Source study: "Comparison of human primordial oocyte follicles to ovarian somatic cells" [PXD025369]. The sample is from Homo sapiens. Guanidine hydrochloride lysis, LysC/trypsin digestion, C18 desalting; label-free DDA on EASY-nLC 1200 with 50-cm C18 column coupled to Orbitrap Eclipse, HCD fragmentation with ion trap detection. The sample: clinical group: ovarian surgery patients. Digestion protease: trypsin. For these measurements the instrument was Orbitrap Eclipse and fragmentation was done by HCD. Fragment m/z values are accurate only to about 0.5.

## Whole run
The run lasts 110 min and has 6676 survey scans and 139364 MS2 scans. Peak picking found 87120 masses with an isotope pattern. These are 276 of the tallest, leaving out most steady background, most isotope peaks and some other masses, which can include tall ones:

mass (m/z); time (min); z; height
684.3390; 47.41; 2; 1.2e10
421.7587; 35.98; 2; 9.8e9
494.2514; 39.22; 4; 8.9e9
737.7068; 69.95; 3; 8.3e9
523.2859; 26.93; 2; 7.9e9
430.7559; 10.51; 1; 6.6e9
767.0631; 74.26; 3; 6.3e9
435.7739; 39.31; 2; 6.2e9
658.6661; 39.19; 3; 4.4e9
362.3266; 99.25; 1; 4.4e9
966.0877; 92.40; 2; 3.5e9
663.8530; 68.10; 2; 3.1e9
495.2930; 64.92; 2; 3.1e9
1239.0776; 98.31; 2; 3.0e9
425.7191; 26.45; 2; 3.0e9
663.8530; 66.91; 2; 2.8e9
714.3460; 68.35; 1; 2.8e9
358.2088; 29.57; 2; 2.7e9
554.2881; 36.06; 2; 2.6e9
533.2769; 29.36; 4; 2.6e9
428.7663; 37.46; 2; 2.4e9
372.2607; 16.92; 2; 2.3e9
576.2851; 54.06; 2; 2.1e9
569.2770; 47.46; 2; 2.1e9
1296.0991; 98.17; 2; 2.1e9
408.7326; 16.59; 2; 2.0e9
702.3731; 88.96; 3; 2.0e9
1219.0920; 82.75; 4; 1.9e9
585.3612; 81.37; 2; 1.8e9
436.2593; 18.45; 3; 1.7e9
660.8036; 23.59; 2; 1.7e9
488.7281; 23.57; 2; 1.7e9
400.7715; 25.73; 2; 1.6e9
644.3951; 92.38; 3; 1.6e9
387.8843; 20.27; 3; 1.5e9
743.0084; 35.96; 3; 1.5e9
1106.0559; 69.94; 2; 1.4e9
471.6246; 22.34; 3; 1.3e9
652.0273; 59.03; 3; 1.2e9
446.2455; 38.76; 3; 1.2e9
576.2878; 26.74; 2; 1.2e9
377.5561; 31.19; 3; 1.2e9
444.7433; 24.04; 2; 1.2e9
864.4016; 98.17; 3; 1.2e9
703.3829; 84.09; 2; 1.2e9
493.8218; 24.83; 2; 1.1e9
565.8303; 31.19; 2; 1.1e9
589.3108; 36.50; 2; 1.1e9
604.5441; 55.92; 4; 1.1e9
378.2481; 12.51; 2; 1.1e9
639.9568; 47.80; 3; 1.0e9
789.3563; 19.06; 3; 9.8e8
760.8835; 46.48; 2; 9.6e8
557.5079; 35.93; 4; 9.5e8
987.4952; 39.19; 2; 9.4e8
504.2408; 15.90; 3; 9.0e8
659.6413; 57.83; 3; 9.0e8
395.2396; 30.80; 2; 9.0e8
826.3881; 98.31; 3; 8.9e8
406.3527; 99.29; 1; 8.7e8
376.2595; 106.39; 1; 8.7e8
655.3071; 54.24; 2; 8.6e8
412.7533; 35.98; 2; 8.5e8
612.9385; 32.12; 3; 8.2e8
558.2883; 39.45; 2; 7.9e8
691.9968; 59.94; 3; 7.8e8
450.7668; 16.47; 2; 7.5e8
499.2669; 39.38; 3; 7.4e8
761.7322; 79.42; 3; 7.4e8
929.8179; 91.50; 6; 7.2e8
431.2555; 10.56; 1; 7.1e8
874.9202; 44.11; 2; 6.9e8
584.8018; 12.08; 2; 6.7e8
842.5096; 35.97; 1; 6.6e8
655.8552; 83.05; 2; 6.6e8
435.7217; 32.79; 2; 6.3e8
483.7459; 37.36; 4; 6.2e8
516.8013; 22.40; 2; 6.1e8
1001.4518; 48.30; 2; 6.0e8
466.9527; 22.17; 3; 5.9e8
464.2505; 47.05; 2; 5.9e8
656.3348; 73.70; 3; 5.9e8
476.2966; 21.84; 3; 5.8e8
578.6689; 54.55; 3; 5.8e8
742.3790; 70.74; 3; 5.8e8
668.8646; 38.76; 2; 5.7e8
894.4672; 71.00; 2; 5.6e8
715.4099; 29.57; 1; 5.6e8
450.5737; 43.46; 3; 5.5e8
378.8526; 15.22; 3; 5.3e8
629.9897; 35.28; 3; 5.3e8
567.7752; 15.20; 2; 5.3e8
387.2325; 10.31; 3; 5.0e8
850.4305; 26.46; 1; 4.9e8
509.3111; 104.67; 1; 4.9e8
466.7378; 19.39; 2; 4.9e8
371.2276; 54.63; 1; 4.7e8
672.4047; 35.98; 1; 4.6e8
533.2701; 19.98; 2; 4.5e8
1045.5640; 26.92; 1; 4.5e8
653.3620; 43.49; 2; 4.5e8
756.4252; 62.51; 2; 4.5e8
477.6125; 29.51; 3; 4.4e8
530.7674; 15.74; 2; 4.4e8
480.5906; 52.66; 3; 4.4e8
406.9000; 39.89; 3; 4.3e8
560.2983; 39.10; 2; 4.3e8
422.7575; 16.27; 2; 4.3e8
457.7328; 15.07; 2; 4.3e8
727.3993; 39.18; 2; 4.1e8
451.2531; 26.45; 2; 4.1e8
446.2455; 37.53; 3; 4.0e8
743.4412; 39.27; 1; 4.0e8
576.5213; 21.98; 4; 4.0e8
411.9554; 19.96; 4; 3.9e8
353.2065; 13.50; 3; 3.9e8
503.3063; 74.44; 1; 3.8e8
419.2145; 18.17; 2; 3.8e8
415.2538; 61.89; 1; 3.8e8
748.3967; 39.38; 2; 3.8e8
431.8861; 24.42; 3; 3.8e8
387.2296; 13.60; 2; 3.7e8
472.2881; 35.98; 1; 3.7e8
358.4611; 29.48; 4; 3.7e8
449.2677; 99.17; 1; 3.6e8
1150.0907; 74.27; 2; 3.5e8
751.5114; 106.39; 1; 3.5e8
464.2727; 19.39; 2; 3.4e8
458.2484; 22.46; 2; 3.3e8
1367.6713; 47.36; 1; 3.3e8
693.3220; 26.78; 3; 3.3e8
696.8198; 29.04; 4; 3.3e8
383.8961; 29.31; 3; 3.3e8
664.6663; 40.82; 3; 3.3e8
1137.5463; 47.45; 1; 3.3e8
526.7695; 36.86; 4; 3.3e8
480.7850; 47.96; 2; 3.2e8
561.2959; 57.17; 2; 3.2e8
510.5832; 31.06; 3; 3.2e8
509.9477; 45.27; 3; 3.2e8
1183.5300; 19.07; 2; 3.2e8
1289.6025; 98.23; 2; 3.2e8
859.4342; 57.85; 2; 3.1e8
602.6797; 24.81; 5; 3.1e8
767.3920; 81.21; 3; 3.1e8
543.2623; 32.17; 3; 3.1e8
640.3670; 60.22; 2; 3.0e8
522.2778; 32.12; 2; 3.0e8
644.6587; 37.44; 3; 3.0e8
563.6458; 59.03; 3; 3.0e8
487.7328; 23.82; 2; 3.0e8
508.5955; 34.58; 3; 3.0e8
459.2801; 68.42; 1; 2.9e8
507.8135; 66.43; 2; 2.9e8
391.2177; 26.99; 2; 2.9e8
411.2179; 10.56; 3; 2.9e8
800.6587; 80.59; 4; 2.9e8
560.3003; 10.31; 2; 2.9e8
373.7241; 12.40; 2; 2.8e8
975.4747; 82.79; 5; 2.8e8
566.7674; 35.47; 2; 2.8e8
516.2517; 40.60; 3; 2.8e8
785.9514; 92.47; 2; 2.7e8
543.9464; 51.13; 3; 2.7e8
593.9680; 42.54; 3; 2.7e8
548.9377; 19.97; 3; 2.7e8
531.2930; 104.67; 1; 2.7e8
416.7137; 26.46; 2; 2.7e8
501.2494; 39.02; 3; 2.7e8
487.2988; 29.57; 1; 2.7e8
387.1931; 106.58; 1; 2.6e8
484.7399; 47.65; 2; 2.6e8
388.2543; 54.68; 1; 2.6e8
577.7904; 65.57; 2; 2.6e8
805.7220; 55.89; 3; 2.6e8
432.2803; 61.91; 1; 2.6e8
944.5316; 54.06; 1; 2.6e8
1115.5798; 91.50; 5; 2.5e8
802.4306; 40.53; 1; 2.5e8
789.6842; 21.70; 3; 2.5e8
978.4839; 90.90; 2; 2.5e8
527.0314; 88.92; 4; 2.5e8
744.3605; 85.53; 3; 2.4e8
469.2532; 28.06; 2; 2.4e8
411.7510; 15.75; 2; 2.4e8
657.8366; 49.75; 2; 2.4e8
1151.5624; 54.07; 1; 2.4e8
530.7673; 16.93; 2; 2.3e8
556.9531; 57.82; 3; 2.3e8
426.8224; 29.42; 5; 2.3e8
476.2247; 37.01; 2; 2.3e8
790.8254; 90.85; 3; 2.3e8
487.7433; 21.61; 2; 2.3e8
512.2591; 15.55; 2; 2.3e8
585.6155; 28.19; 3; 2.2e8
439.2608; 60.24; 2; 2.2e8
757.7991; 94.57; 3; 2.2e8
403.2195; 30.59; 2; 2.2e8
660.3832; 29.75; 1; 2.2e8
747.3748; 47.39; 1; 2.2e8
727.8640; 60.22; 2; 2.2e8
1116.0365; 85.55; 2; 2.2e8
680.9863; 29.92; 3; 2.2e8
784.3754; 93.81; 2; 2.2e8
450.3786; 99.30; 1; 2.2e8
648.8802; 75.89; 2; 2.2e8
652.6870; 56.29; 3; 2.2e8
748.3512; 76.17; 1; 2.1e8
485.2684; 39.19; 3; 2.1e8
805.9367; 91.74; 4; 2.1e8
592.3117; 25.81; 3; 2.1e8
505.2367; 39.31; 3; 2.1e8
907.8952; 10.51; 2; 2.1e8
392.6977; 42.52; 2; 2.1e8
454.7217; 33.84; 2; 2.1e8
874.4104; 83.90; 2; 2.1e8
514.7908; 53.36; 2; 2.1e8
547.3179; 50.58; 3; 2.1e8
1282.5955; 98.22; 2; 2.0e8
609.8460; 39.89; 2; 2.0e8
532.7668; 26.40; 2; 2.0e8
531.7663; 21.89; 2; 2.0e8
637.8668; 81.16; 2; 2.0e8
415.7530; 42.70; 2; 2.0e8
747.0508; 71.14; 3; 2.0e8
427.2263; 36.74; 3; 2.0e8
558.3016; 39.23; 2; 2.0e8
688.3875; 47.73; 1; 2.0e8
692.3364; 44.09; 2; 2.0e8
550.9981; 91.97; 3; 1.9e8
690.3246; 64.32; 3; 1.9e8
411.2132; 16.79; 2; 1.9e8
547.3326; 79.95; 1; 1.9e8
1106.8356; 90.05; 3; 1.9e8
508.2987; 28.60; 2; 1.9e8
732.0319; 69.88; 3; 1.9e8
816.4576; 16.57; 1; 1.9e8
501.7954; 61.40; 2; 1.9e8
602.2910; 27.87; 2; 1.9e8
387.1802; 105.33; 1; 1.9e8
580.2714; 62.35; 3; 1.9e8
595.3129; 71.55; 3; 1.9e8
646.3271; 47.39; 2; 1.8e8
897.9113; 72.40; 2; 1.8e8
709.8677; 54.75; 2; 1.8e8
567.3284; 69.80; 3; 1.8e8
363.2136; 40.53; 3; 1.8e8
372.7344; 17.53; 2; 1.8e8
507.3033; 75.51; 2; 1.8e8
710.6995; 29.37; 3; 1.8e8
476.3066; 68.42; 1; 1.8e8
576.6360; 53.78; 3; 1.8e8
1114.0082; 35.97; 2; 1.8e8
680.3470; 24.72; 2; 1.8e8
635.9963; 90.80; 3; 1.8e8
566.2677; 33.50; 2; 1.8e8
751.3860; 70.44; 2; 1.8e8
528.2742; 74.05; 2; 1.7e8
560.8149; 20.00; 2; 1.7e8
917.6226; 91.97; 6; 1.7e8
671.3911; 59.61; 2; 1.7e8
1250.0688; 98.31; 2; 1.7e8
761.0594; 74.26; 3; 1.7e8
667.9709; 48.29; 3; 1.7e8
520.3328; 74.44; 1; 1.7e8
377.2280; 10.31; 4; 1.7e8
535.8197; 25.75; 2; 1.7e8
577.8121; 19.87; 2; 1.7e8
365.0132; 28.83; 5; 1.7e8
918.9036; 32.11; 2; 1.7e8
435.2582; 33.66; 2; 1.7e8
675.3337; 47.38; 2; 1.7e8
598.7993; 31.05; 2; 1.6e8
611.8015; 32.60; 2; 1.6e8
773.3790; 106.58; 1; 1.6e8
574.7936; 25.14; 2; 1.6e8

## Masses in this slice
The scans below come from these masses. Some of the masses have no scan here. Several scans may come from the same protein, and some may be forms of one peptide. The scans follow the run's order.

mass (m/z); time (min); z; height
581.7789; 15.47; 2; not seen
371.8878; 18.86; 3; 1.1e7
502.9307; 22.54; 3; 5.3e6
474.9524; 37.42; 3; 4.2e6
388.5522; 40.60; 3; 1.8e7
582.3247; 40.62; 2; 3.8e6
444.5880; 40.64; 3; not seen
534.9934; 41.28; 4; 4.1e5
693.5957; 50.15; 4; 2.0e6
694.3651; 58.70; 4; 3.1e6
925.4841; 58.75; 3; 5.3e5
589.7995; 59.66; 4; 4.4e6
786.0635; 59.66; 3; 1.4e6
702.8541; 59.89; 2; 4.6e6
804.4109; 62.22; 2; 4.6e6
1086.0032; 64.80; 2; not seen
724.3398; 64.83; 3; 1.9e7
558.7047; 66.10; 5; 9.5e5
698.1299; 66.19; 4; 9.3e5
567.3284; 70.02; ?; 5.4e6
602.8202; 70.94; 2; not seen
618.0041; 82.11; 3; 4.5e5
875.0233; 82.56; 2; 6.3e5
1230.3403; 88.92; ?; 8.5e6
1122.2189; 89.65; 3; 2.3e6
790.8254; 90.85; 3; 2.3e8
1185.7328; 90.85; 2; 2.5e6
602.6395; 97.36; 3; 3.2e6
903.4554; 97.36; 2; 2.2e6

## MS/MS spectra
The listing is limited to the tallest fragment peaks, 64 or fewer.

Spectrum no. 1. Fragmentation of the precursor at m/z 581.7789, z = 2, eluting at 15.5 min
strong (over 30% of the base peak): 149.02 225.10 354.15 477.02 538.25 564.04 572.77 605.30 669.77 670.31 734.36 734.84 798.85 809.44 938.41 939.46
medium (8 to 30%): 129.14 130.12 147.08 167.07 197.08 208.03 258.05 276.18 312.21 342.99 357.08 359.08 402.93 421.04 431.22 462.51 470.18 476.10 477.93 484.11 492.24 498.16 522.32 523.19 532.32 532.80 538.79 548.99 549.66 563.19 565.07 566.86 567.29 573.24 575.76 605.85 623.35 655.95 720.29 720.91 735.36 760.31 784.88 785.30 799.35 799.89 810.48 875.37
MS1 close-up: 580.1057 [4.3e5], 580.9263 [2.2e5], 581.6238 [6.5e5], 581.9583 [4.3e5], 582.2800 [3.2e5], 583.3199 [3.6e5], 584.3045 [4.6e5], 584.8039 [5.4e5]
ID: SHEGETAYIR, 85% / other, 15%
Peak assignments:
- 197.08: a_2
- 225.10: b_2
- 354.15: b_3
- 522.32: y_4
- 538.25: y_9²⁺
- 572.77: prec-H2O²⁺
- 623.35: y_5
- 809.44: y_7
- 810.48: y_7 13C
- 875.37: b_8
- 938.41: y_8
- 939.46: y_8 13C

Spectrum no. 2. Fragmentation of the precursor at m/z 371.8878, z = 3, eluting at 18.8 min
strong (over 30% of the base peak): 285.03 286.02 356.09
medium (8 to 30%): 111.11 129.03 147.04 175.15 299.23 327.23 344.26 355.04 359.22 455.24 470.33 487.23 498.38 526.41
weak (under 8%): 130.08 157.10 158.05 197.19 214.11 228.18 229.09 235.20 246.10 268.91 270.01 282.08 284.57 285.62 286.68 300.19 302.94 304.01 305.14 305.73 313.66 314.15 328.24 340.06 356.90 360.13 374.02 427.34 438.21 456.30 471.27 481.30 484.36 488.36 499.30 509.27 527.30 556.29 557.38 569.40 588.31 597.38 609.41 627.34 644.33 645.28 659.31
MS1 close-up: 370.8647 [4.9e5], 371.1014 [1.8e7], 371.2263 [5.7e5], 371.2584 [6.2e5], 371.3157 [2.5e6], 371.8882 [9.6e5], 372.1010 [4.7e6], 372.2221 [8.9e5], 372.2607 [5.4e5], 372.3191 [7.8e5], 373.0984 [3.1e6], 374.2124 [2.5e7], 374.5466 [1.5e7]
ID: RGLQATQLAR, 99%
Peak assignments:
- 129.03: a_1
- 157.10: y_1-H2O
- 175.15: y_1
- 214.11: b_2
- 246.10: y_2
- 299.23: a_3
- 327.23: b_3
- 359.22: y_3
- 360.13: y_3 13C
- 438.21: b_4-NH3
- 455.24: b_4
- 487.23: y_4
- 488.36: y_4 13C
- 526.41: b_5
- 527.30: b_5 13C
- 588.31: y_5
- 627.34: b_6
- 659.31: y_6

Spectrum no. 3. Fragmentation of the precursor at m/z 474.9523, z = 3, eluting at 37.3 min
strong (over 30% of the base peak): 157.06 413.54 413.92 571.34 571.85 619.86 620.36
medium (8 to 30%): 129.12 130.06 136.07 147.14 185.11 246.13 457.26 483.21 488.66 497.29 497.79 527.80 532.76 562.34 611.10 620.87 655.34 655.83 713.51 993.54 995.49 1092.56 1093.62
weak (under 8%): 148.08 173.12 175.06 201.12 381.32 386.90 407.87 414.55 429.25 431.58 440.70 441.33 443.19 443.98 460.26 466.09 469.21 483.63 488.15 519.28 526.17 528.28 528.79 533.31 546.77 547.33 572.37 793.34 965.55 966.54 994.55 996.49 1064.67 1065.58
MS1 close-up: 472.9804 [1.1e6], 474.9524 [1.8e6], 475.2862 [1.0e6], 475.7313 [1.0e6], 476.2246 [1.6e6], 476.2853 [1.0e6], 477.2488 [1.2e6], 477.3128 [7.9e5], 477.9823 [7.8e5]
ID: LAPSQGRPGLSLVK, 99%
Peak assignments:
- 129.12: y_1-H2O
- 147.14: y_1
- 157.06: a_2
- 185.11: b_2
- 246.13: y_2
- 413.92: y_12³⁺
- 429.25: y_4-NH3
- 497.29: b_5
- 527.80: y_10²⁺
- 532.76: b_11²⁺
- 562.34: y_11-H2O²⁺
- 571.34: y_11²⁺
- 611.10: y_12-H2O²⁺
- 619.86: y_12²⁺
- 655.83: y_13²⁺
- 713.51: y_7
- 1064.67: b_11
- 1065.58: b_11 13C

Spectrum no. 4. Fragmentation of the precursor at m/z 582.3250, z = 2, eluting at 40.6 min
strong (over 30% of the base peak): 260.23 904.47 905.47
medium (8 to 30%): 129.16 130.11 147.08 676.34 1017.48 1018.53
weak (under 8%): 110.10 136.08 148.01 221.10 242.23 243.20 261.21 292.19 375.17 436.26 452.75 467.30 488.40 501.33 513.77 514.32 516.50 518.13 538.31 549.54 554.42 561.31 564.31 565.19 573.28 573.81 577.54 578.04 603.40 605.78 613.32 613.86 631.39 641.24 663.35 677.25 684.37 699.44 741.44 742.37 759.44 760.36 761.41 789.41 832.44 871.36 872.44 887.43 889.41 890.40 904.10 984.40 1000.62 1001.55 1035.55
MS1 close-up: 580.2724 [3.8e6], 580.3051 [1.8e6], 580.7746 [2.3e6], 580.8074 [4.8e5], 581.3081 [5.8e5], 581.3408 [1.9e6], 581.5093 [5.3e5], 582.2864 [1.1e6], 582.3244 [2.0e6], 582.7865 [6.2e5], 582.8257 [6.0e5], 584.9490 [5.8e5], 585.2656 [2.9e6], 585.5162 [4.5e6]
ID: YGAIRDIDLK, 99%
Peak assignments:
- 129.16: y_1-H2O
- 147.08: y_1
- 221.10: b_2
- 242.23: y_2-H2O
- 260.23: y_2
- 292.19: b_3
- 375.17: y_3
- 488.40: y_4
- 561.31: b_5
- 603.40: y_5
- 676.34: b_6
- 677.25: b_6 13C
- 741.44: y_6-H2O
- 759.44: y_6
- 789.41: b_7
- 887.43: b_8-NH3
- 904.47: b_8
- 905.47: b_8 13C
- 1000.62: y_9
- 1001.55: y_9 13C
- 1017.48: b_9
- 1018.53: b_9 13C

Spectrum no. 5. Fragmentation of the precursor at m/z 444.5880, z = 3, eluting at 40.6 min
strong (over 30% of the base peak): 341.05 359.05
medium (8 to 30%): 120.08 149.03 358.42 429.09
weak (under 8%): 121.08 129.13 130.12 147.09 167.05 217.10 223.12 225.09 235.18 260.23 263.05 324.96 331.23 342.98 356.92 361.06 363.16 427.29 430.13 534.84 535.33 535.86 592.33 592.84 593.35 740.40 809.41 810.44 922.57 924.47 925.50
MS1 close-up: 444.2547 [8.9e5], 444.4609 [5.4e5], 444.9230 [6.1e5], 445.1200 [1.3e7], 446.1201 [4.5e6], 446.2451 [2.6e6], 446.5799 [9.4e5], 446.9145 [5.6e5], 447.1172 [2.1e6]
ID: FDGSRQPVLAIK at M+1, 90%
Peak assignments:
- 120.08: imm. F
- 147.09: y_1
- 534.84: y_10²⁺
- 592.33: y_11²⁺
- 924.47: y_8
- 925.50: y_8 13C

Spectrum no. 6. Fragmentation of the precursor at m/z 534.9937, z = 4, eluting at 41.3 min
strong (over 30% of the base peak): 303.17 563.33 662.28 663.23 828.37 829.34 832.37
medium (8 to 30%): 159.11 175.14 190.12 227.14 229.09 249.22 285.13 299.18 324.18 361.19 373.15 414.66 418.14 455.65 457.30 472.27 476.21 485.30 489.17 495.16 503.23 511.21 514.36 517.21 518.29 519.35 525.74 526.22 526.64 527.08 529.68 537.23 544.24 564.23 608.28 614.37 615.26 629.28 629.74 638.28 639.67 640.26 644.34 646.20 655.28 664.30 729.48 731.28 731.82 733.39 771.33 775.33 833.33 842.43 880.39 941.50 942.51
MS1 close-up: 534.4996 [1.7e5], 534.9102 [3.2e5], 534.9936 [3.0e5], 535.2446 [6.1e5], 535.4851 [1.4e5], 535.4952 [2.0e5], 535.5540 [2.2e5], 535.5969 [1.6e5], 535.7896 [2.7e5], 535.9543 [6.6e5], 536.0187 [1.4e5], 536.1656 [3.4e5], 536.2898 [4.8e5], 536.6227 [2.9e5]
ID: RGDYADHQQWM(+15.99)GLSDSVR, 99%
Peak assignments:
- 159.11: imm. W
- 175.14: y_1
- 361.19: y_3
- 472.27: b_8²⁺
- 476.21: y_4
- 563.33: y_5 or b_5
- 629.28: b_10²⁺
- 662.28: y_11²⁺
- 731.28: b_12²⁺
- 733.39: y_7
- 880.39: y_8

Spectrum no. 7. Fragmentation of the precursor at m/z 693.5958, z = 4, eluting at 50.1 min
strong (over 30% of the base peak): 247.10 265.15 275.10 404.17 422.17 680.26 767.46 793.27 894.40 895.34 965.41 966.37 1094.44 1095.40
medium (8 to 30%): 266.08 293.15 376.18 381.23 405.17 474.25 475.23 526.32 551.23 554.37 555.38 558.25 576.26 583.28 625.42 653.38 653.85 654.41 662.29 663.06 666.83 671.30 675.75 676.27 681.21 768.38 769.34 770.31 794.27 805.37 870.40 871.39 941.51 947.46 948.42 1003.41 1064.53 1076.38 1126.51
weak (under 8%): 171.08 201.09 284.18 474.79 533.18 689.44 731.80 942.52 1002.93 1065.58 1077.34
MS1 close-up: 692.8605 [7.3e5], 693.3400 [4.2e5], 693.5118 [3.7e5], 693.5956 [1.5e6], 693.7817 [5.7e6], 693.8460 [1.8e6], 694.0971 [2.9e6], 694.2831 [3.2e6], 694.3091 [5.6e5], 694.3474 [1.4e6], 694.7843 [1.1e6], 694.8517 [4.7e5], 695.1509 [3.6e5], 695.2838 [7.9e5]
ID: IRVNAVNPTVVM(+15.99)TSM(+15.99)GQATWSDPHK, 99%
Peak assignments:
- 284.18: y_2
- 381.23: y_3
- 526.32: a_5
- 554.37: b_5
- 555.38: b_5 13C
- 583.28: y_5
- 625.42: a_6
- 653.38: b_6
- 689.44: prec-H2O⁴⁺
- 731.80: y_13²⁺
- 767.46: b_7
- 768.38: b_7 13C
- 769.34: y_6
- 770.31: y_6 13C
- 870.40: y_7
- 941.51: y_8
- 947.46: b_9-H2O
- 948.42: b_9-H2O 13C
- 965.41: b_9
- 966.37: b_9 13C
- 1003.41: y_18²⁺
- 1064.53: b_10
- 1126.51: y_10

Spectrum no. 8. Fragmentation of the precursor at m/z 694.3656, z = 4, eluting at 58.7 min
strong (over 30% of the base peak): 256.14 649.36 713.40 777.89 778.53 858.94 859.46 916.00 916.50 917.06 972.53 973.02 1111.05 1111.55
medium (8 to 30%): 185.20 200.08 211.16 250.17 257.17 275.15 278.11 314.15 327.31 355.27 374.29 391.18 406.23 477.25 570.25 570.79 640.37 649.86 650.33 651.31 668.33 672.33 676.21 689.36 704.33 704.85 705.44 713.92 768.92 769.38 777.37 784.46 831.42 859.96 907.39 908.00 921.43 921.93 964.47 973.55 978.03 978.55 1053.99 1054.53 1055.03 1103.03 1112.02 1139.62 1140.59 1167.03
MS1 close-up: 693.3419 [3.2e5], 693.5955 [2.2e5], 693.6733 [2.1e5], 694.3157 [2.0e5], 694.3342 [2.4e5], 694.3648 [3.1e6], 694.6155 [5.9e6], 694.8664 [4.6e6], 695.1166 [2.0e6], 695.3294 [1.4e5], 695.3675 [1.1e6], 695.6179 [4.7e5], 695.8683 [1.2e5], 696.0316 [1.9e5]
ID: AALVAQNYINYQQGTPHRVFEVQK, 99%
Peak assignments:
- 256.14: b_3
- 275.15: y_2
- 355.27: b_4
- 374.29: y_3
- 649.36: y_11²⁺
- 651.31: b_7-NH3
- 668.33: b_7
- 676.21: b_18³⁺
- 713.40: y_12²⁺
- 777.89: y_13²⁺
- 831.42: b_8
- 858.94: y_14²⁺
- 916.00: y_15²⁺
- 972.53: y_16²⁺
- 1053.99: y_17²⁺ or b_19-H2O²⁺
- 1111.55: y_18²⁺
- 1139.62: y_9
- 1140.59: y_9 13C

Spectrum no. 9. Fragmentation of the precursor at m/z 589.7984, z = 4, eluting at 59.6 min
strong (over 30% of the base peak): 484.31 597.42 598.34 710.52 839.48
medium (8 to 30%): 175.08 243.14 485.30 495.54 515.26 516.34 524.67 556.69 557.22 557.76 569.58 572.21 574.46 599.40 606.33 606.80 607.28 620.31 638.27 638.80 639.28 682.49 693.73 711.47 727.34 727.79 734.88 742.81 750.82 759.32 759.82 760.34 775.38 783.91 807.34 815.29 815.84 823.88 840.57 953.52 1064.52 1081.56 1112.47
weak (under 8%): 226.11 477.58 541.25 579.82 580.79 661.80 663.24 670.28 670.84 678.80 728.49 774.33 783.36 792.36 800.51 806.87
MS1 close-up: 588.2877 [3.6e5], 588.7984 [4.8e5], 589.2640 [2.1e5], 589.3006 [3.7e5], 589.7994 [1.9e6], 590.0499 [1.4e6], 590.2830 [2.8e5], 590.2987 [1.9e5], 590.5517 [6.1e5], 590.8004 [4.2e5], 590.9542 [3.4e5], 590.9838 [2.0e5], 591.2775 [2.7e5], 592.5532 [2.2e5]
ID: IRVDILENQVM(+15.99)DNHM(+15.99)ELVR, 99%
Peak assignments:
- 175.08: y_1
- 477.58: b_8²⁺
- 484.31: b_4
- 485.30: b_4 13C
- 515.26: y_8²⁺
- 516.34: y_4
- 541.25: b_9²⁺
- 579.82: y_9-H2O²⁺
- 597.42: b_5
- 598.34: b_5 13C
- 638.27: y_10²⁺
- 682.49: a_6
- 710.52: b_6
- 711.47: b_6 13C
- 759.32: y_12²⁺
- 783.36: y_6-NH3
- 800.51: y_6
- 823.88: y_13²⁺
- 839.48: b_7
- 953.52: b_8
- 1081.56: b_9

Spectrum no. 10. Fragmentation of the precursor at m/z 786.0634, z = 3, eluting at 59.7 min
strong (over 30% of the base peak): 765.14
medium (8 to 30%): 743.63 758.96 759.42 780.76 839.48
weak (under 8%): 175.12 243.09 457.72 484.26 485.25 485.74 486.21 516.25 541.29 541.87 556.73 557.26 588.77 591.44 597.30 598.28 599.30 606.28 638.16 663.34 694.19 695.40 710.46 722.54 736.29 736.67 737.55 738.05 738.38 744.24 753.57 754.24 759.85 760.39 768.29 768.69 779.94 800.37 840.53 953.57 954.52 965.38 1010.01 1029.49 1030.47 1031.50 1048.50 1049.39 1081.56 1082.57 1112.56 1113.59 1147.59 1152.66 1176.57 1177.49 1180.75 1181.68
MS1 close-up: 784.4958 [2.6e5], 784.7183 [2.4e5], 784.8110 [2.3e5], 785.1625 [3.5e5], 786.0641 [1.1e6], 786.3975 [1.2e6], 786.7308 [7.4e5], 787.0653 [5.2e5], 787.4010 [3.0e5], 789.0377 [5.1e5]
Same neutral mass as scan 9, at another charge and at about the same time. The peaks in common include scan 9's b_7, b_8, b_9, b_9²⁺, y_1, y_4, y_6 and y_12²⁺.
ID: IRVDILENQVM(+15.99)DNHM(+15.99)ELVR, 99%
Peak assignments:
- 175.12: y_1
- 457.72: y_7²⁺
- 484.26: b_4
- 516.25: y_4
- 541.29: b_9²⁺
- 588.77: y_9²⁺
- 597.30: b_5
- 598.28: b_5 13C
- 663.34: y_5
- 710.46: b_6
- 759.42: y_12²⁺
- 800.37: y_6
- 839.48: b_7
- 840.53: b_7 13C
- 953.57: b_8
- 954.52: b_8 13C
- 1029.49: y_8
- 1030.47: y_8 13C
- 1081.56: b_9
- 1176.57: y_9
- 1177.49: y_9 13C
- 1180.75: b_10
- 1181.68: b_10 13C

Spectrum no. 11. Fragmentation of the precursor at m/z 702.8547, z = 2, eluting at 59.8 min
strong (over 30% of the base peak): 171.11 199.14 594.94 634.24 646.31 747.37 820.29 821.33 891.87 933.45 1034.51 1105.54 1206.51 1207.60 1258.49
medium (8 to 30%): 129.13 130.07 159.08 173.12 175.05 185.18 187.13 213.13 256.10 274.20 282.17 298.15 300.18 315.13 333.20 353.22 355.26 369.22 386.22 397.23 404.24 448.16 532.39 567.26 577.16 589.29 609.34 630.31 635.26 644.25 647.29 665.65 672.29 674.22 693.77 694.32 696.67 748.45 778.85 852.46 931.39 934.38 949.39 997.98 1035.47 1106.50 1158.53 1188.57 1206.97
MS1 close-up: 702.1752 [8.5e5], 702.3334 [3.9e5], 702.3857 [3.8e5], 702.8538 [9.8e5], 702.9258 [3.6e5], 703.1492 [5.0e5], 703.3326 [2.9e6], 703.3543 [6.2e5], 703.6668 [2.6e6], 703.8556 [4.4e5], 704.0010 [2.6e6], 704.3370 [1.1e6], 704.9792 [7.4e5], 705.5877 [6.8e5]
ID: VVTATLWGEDADK, 99%
Peak assignments:
- 129.13: y_1-H2O
- 130.07: y_1-NH3
- 159.08: imm. W
- 171.11: a_2
- 199.14: b_2
- 282.17: b_3-H2O
- 300.18: b_3
- 315.13: y_3-H2O
- 333.20: y_3
- 353.22: b_4-H2O
- 448.16: y_4
- 567.26: b_6-H2O
- 577.16: y_5
- 594.94: y_11-H2O²⁺
- 634.24: y_6
- 635.26: y_6 13C
- 693.77: prec-H2O²⁺
- 820.29: y_7
- 821.33: y_7 13C
- 933.45: y_8
- 934.38: y_8 13C
- 1034.51: y_9
- 1035.47: y_9 13C
- 1105.54: y_10
- 1106.50: y_10 13C
- 1188.57: y_11-H2O
- 1206.51: y_11
- 1258.49: b_12

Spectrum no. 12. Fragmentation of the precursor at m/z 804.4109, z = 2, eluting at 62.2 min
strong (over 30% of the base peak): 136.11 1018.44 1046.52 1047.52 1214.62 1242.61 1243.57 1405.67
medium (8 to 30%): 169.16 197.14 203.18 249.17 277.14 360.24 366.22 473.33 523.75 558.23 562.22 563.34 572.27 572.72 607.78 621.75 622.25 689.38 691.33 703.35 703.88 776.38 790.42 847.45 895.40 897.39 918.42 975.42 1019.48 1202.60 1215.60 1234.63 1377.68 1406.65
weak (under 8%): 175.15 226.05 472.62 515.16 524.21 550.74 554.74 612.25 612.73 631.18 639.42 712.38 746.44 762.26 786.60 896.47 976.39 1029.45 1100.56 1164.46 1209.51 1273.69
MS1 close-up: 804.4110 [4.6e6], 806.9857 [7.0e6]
ID: GNYAERVGAGAPVYLA, 99%
Peak assignments:
- 136.11: imm. Y
- 203.18: y_2
- 366.22: y_3
- 523.75: b_11²⁺
- 562.22: y_5
- 572.27: b_12²⁺
- 691.33: b_6
- 703.35: b_14²⁺
- 762.26: a_7
- 776.38: y_15²⁺
- 790.42: b_7
- 847.45: b_8
- 918.42: b_9
- 975.42: b_10
- 976.39: b_10 13C
- 1029.45: b_11-NH3
- 1046.52: b_11
- 1047.52: b_11 13C
- 1202.60: y_12
- 1214.62: a_13
- 1242.61: b_13
- 1243.57: b_13 13C
- 1273.69: y_13
- 1377.68: a_14
- 1405.67: b_14
- 1406.65: b_14 13C

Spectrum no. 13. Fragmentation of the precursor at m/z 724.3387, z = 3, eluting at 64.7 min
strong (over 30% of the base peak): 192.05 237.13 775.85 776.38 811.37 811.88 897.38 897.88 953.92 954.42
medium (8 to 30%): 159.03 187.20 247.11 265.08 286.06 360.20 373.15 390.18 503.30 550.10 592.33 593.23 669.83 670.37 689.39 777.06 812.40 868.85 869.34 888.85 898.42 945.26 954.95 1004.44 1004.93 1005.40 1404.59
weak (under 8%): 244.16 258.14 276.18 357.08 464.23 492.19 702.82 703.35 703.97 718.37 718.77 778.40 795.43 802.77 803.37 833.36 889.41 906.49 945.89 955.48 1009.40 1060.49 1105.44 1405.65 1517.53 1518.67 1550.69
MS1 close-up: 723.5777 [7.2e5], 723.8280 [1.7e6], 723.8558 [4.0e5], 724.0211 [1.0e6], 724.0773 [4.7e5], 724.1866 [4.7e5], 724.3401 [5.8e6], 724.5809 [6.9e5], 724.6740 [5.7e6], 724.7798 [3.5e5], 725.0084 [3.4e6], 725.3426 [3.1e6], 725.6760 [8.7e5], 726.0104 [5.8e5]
ID: YTLGDAPDYDRSQWLNEK, 99%
Peak assignments:
- 159.03: imm. W
- 237.13: a_2
- 247.11: b_2-H2O
- 258.14: y_2-H2O
- 265.08: b_2
- 276.18: y_2
- 360.20: b_3-H2O
- 373.15: y_3-NH3
- 390.18: y_3
- 503.30: y_4
- 550.10: b_5
- 669.83: y_10²⁺
- 689.39: y_5
- 775.85: y_12²⁺
- 811.37: y_13²⁺
- 833.36: b_8
- 869.34: y_14²⁺
- 888.85: y_15-NH3²⁺ or y_15-H2O²⁺
- 897.88: y_15²⁺
- 945.26: y_16-H2O²⁺ or y_16-NH3²⁺
- 953.92: y_16²⁺
- 1004.93: y_17²⁺
- 1060.49: y_8
- 1550.69: y_12

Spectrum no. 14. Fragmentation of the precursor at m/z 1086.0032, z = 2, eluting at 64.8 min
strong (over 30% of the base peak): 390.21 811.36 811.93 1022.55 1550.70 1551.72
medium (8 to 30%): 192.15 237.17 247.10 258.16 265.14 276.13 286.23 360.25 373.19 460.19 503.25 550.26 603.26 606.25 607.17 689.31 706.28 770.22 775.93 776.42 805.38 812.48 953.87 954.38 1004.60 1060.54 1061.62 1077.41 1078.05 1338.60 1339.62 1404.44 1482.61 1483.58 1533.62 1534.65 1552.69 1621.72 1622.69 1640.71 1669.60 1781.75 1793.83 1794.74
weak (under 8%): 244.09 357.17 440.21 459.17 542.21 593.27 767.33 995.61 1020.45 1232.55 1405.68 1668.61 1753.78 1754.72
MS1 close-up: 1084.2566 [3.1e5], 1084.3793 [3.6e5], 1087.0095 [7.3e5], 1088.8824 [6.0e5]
The same neutral mass as scan 13, in a different charge state and at about the same time. Shared peaks include scan 13's y_4, y_5, y_8, y_12, y_12²⁺, y_13²⁺, y_16²⁺ and y_17²⁺.
ID: YTLGDAPDYDRSQWLNEK, 99%
Peak assignments:
- 237.17: a_2
- 247.10: b_2-H2O
- 258.16: y_2-H2O
- 265.14: b_2
- 276.13: y_2
- 360.25: b_3-H2O
- 373.19: y_3-NH3
- 390.21: y_3
- 503.25: y_4
- 550.26: b_5
- 593.27: a_6
- 603.26: b_6-H2O
- 689.31: y_5
- 775.93: y_12²⁺
- 805.38: a_8
- 811.36: y_13²⁺
- 954.38: y_16²⁺
- 995.61: y_17-H2O²⁺
- 1004.60: y_17²⁺
- 1060.54: y_8
- 1061.62: y_8 13C
- 1338.60: y_10
- 1339.62: y_10 13C
- 1482.61: b_13
- 1483.58: b_13 13C
- 1533.62: y_12-NH3
- 1534.65: y_12-NH3 13C
- 1550.70: y_12
- 1551.72: y_12 13C
- 1621.72: y_13
- 1622.69: y_13 13C
- 1640.71: a_14
- 1668.61: b_14
- 1669.60: b_14 13C
- 1753.78: a_15
- 1781.75: b_15
- 1793.83: y_15
- 1794.74: y_15 13C

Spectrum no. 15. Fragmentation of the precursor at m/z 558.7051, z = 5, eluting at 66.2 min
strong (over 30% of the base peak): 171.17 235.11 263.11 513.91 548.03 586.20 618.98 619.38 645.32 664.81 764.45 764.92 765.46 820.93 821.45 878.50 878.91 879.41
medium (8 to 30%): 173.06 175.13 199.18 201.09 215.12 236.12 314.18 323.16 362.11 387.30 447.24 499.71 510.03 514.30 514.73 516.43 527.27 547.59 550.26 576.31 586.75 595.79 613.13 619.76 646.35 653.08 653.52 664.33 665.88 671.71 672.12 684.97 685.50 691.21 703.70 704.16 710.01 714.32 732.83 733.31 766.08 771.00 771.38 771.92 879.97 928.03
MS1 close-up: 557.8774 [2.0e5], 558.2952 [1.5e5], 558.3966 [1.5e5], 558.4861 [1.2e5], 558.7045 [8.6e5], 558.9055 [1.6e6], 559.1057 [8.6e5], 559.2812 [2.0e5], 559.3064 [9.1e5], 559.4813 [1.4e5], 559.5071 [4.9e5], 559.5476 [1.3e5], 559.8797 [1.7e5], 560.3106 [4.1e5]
ID: YVVVDSGGGTVDLTVHQIRLPEGHLK, 99%
Peak assignments:
- 199.18: y_3²⁺
- 235.11: a_2
- 263.11: b_2
- 362.11: b_3
- 548.03: y_14³⁺
- 576.31: b_5
- 586.20: y_15³⁺
- 619.38: y_16³⁺
- 645.32: b_6-H2O
- 646.35: b_6-H2O 13C
- 710.01: y_20³⁺
- 764.45: y_13²⁺
- 820.93: y_14²⁺
- 878.50: y_15²⁺
- 928.03: y_16²⁺

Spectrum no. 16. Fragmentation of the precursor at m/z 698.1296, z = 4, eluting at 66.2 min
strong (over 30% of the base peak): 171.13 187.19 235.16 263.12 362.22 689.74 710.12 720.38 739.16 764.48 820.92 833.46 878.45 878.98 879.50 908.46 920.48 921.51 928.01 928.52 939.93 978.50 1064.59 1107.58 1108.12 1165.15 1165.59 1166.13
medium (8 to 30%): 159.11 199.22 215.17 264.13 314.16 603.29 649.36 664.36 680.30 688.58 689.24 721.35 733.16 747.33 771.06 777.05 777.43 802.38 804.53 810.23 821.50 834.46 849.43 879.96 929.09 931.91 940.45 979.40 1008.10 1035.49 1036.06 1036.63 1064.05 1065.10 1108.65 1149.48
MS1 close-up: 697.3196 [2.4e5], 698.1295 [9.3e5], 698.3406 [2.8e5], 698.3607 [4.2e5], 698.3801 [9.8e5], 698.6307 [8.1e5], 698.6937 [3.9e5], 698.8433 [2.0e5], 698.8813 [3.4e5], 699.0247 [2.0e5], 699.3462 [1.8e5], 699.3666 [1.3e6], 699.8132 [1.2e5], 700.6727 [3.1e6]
The same neutral mass as scan 15, in a different charge state and at about the same time. Recurring here: that scan's b_2, b_3, y_3²⁺, y_13²⁺, y_14²⁺, y_15²⁺, y_16²⁺ and y_20³⁺.
ID: YVVVDSGGGTVDLTVHQIRLPEGHLK, 99%
Peak assignments:
- 199.22: y_3²⁺
- 235.16: a_2
- 263.12: b_2
- 362.22: b_3
- 664.36: y_11²⁺
- 680.30: y_6
- 710.12: y_20³⁺
- 720.38: b_7
- 721.35: b_7 13C
- 764.48: y_13²⁺
- 777.43: b_8
- 810.23: y_23³⁺
- 820.92: y_14²⁺
- 878.98: y_15²⁺
- 928.52: y_16²⁺
- 978.50: y_17²⁺
- 1036.06: y_19²⁺
- 1064.05: y_20²⁺
- 1107.58: y_21²⁺
- 1149.48: b_12
- 1165.59: y_22²⁺

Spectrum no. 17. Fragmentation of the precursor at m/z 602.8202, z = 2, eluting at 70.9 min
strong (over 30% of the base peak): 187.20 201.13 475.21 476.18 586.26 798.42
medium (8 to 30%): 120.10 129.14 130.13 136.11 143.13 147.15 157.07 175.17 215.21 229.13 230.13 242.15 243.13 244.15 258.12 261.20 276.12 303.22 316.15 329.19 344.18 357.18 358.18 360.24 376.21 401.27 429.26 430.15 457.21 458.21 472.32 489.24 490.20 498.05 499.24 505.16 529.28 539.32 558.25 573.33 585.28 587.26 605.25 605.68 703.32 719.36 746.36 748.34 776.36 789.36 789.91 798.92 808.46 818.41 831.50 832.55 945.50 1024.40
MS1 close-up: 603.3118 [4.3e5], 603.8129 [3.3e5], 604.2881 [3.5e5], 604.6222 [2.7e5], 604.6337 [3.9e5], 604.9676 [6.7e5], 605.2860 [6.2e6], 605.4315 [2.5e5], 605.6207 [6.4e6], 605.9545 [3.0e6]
ID: QTKVEFPEAR, 75% / VTDLGMVSNLR, 10% / other, 15%
Peak assignments for the first candidate:
- 120.10: imm. F
- 157.07: y_1-H2O
- 175.17: y_1
- 229.13: y_2-NH3
- 230.13: b_2
- 357.18: y_3-H2O
- 358.18: b_3
- 429.26: a_4
- 457.21: b_4
- 472.32: y_4
- 586.26: b_5
- 587.26: b_5 13C
- 748.34: y_6

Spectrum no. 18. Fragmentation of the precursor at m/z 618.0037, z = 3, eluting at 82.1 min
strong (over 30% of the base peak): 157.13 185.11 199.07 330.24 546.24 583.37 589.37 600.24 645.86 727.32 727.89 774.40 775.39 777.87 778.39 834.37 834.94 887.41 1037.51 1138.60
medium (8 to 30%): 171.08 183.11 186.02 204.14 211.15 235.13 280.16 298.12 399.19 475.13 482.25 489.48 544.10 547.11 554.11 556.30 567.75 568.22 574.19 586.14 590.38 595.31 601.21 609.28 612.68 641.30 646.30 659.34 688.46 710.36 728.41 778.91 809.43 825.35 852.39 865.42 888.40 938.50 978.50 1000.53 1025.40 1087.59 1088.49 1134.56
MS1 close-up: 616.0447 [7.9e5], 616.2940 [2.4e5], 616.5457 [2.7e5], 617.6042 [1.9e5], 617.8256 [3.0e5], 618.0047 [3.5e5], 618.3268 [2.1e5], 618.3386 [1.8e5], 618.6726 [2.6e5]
ID: SPLTYGVGVLNRYVEGK, 99%
Peak assignments:
- 157.13: a_2
- 185.11: b_2
- 204.14: y_2
- 280.16: b_3-H2O
- 298.12: b_3
- 399.19: b_4
- 567.75: y_10²⁺
- 589.37: y_16³⁺
- 595.31: y_5
- 645.86: y_12²⁺
- 727.32: y_13²⁺
- 777.87: y_14²⁺
- 825.35: b_15²⁺ or y_15-H2O²⁺
- 834.94: y_15²⁺
- 865.42: y_7
- 978.50: y_8
- 1134.56: y_10

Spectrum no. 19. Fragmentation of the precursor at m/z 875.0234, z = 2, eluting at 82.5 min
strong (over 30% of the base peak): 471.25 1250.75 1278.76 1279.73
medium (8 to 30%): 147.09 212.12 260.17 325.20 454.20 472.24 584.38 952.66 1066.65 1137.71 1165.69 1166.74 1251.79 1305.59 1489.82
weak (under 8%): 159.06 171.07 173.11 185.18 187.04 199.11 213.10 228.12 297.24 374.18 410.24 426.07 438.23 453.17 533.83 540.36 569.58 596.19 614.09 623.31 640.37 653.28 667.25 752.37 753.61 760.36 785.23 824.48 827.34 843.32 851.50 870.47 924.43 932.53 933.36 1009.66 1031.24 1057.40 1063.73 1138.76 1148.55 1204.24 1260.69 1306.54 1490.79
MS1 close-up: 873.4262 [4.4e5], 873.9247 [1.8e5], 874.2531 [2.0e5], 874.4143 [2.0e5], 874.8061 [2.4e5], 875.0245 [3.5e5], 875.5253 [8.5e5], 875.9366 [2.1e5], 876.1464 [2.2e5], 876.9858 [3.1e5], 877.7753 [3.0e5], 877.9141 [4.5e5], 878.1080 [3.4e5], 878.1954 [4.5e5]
ID: LLGRVTIAQGGVLPNIQ, 99%
Peak assignments:
- 147.09: y_1
- 199.11: a_2
- 260.17: y_2
- 374.18: y_3
- 453.17: y_4-H2O
- 454.20: y_4-NH3
- 471.25: y_4
- 472.24: y_4 13C
- 584.38: y_5
- 623.31: b_6-NH3
- 640.37: b_6
- 824.48: b_8
- 952.66: b_9
- 1009.66: b_10
- 1066.65: b_11
- 1137.71: a_12
- 1165.69: b_12
- 1166.74: b_12 13C
- 1250.75: a_13
- 1260.69: b_13-H2O
- 1278.76: b_13
- 1279.73: b_13 13C
- 1489.82: b_15
- 1490.79: b_15 13C

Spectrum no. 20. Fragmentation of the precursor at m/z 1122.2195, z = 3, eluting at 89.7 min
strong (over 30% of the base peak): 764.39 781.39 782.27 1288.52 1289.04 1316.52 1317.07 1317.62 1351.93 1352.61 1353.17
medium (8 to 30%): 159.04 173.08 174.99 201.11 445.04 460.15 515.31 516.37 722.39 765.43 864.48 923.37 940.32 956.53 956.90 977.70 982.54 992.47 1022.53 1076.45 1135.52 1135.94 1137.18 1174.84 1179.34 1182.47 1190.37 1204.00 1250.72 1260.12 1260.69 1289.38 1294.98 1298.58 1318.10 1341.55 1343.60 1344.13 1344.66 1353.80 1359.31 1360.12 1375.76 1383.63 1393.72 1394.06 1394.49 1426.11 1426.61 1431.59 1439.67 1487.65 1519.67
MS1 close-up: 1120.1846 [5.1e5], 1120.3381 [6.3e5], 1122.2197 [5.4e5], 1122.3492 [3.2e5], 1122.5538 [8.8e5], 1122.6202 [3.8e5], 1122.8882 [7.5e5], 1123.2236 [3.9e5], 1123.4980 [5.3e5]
ID: SLQWM(+15.99)AGGTFTGEALQYTRDQLLPPSPNNR, 90%
Peak assignments:
- 159.04: imm. W
- 173.08: a_2
- 174.99: y_1
- 201.11: b_2
- 515.31: b_4
- 764.39: y_7-NH3
- 765.43: y_7-NH3 13C
- 781.39: y_7
- 782.27: y_7 13C
- 956.53: y_16²⁺
- 992.47: y_17²⁺
- 1135.52: y_10 or y_20²⁺
- 1250.72: y_11
- 1260.12: y_22²⁺
- 1288.52: y_23²⁺
- 1317.07: y_24²⁺
- 1341.55: b_24²⁺
- 1352.61: y_25²⁺
- 1426.11: y_26²⁺

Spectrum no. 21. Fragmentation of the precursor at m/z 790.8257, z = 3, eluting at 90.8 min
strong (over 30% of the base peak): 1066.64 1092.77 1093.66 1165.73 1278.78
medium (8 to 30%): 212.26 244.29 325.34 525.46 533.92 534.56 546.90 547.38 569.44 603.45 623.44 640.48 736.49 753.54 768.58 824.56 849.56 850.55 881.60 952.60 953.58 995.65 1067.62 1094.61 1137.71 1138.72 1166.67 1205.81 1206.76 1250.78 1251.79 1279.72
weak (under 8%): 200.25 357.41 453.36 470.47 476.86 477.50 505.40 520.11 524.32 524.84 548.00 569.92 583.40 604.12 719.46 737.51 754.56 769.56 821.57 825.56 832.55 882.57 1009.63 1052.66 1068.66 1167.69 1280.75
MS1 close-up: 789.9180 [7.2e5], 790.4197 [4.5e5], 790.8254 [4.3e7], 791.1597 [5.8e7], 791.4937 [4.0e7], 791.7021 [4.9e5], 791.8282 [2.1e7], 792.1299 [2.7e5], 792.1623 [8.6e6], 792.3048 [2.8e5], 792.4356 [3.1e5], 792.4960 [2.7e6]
Relative to scan 19, this peptide measures about 621.42 Da heavier. Shared peaks include scan 19's b_8, b_9, b_10, b_11, b_12 and b_13. Moved by the same mass: scan 19's y_1 to 768.58 (y_7 here), y_2 to 881.60 (y_8 here), y_3 to 995.65 (y_9 here), y_4 to 1092.77 (y_10 here), y_5 to 1205.81 (y_11 here).
ID: LLGRVTIAQGGVLPNIQAVLLPK, 99%
Peak assignments:
- 244.29: y_2
- 357.41: y_3
- 453.36: y_4-NH3
- 470.47: y_4
- 476.86: b_9²⁺
- 505.40: b_10²⁺
- 524.84: b_11-H2O²⁺
- 533.92: b_11²⁺
- 546.90: y_10²⁺
- 569.44: y_5
- 583.40: b_12²⁺
- 603.45: y_11²⁺
- 623.44: b_6-NH3 or y_6-NH3
- 640.48: y_6 or b_6
- 736.49: b_7-NH3 or b_15-H2O²⁺
- 753.54: b_7
- 754.56: b_7 13C
- 768.58: y_7
- 769.56: y_7 13C
- 824.56: b_8
- 825.56: b_8 13C
- 881.60: y_8
- 882.57: y_8 13C
- 952.60: b_9
- 995.65: y_9
- 1009.63: b_10
- 1066.64: b_11
- 1067.62: b_11 13C
- 1092.77: y_10
- 1093.66: y_10 13C
- 1165.73: b_12
- 1166.67: b_12 13C
- 1205.81: y_11
- 1206.76: y_11 13C
- 1278.78: b_13
- 1279.72: b_13 13C

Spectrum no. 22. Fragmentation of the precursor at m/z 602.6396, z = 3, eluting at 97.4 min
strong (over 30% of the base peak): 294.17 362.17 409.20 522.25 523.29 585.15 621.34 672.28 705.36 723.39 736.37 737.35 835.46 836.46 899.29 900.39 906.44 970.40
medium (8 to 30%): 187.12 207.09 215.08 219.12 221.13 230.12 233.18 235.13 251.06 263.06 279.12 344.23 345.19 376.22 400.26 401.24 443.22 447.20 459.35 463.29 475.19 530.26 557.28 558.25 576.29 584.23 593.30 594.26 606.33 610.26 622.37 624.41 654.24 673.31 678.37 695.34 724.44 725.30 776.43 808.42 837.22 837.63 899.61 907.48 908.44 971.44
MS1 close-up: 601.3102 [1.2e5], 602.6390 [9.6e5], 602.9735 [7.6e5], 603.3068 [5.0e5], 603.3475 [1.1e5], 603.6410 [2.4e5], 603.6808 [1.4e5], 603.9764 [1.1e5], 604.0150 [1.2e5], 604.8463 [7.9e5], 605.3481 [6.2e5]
ID: ITFVDFLAYDVLDM(+15.99)K, 99%
Peak assignments:
- 187.12: a_2
- 215.08: b_2
- 294.17: y_2
- 344.23: b_3-H2O
- 362.17: b_3
- 409.20: y_3
- 443.22: b_4-H2O
- 522.25: y_4
- 523.29: y_4 13C
- 558.25: b_5-H2O
- 576.29: b_5
- 593.30: b_10²⁺
- 621.34: y_5
- 622.37: y_5 13C
- 695.34: a_6
- 705.36: b_6-H2O
- 723.39: b_6
- 724.44: b_6 13C
- 736.37: y_6
- 737.35: y_6 13C
- 899.29: y_7
- 970.40: y_8
- 971.44: y_8 13C

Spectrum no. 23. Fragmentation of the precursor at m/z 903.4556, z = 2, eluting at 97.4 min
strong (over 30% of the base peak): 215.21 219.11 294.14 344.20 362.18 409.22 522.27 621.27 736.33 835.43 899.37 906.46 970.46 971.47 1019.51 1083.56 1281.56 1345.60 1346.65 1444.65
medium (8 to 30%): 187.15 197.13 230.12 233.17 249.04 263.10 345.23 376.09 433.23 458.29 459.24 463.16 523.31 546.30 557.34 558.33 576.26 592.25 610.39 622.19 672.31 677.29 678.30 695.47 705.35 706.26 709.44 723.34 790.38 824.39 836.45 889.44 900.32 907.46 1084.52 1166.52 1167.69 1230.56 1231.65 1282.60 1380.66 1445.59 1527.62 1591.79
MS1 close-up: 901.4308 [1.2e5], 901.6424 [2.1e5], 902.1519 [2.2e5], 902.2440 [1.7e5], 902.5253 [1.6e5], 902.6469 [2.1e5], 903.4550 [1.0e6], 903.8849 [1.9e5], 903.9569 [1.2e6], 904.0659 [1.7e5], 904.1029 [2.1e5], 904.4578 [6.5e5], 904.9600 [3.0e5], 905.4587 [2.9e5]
Same neutral mass as scan 22, at another charge and at about the same time. Recurring here: scan 22's b_6, y_2, y_3, y_4, y_5, y_6, y_7 and y_8.
ID: ITFVDFLAYDVLDM(+15.99)K, 99%
Peak assignments:
- 187.15: a_2
- 197.13: b_2-H2O
- 215.21: b_2
- 294.14: y_2
- 344.20: b_3-H2O
- 362.18: b_3
- 409.22: y_3
- 433.23: a_4
- 522.27: y_4
- 523.31: y_4 13C
- 576.26: b_5
- 621.27: y_5
- 705.35: b_6-H2O
- 706.26: b_6-H2O 13C
- 723.34: b_6
- 736.33: y_6
- 836.45: b_7
- 889.44: b_8-H2O
- 899.37: y_7
- 900.32: y_7 13C
- 970.46: y_8
- 971.47: y_8 13C
- 1083.56: y_9
- 1084.52: y_9 13C
- 1230.56: y_10
- 1345.60: y_11
- 1346.65: y_11 13C
- 1444.65: y_12
- 1445.59: y_12 13C
- 1591.79: y_13

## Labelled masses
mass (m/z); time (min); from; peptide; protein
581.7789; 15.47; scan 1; SHEGETAYIR; SRSF1
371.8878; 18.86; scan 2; RGLQATQLAR; TSTD1
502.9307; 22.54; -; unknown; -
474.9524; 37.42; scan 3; LAPSQGRPGLSLVK; COL6A1
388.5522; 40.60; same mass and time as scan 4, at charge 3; YGAIRDIDLK; SRSF1
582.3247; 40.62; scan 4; YGAIRDIDLK; SRSF1
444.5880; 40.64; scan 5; FDGSRQPVLAIK at M+1; RPA1
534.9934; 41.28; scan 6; RGDYADHQQWM(+15.99)GLSDSVR; CRYGD
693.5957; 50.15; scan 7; IRVNAVNPTVVM(+15.99)TSM(+15.99)GQATWSDPHK; DCXR
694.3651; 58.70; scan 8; AALVAQNYINYQQGTPHRVFEVQK; LXN
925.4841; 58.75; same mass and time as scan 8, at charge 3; AALVAQNYINYQQGTPHRVFEVQK; LXN
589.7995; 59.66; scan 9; IRVDILENQVM(+15.99)DNHM(+15.99)ELVR; GSTM5
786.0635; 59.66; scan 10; IRVDILENQVM(+15.99)DNHM(+15.99)ELVR; GSTM5
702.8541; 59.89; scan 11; VVTATLWGEDADK; RPA1
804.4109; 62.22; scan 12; GNYAERVGAGAPVYLA; H2AC6 (or a close relative)
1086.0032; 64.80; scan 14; YTLGDAPDYDRSQWLNEK; GSTM5
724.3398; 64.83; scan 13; YTLGDAPDYDRSQWLNEK; GSTM5
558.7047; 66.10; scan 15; YVVVDSGGGTVDLTVHQIRLPEGHLK; HSPA12A
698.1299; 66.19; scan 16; YVVVDSGGGTVDLTVHQIRLPEGHLK; HSPA12A
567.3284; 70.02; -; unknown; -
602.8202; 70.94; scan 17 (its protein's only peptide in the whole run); QTKVEFPEAR (uncertain); KCTD13 (or a close relative), if the peptide is right (rests on one peptide)
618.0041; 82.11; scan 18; SPLTYGVGVLNRYVEGK; HSPA12A
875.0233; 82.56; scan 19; LLGRVTIAQGGVLPNIQ; H2AC6 (or a close relative)
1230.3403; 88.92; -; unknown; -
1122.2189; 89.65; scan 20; SLQWM(+15.99)AGGTFTGEALQYTRDQLLPPSPNNR; COL6A1
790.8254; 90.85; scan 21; LLGRVTIAQGGVLPNIQAVLLPK; H2AC6 (or a close relative)
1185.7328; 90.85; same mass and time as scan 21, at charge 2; LLGRVTIAQGGVLPNIQAVLLPK; H2AC6 (or a close relative)
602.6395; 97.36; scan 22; ITFVDFLAYDVLDM(+15.99)K; GSTM5
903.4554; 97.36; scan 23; ITFVDFLAYDVLDM(+15.99)K; GSTM5

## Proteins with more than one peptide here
- Scans 1 and 4: 2 peptides of Serine/arginine-rich splicing factor 1 (SRSF1, Q07955). These scans cover residues 39-48 and 182-191 of its 248 residues.
- Scans 3 and 20: 2 peptides of Collagen alpha-1(VI) chain (COL6A1, P12109). These scans cover residues 693-722 and 777-790 of its 1028 residues.
- Scans 5 and 11: 2 peptides of Replication protein A 70 kDa DNA-binding subunit (RPA1, P27694). These scans cover residues 355-379 of its 616 residues.
- Scans 9, 10, 13, 14, 22 and 23: 3 peptides of Glutathione S-transferase Mu 5 (GSTM5, P46439). These scans cover residues 33-50, 95-113 and 153-167 of its 218 residues.
- Scans 12, 19 and 21: 3 peptides of Histone H2A type 1-C (H2AC6, Q93077). These scans cover residues 38-53 and 97-119 of its 130 residues. Each could also come from a close relative.
- Scans 15, 16 and 18: 2 peptides of Heat shock 70 kDa protein 12A (HSPA12A, O43301). These scans cover residues 311-336 and 533-549 of its 675 residues.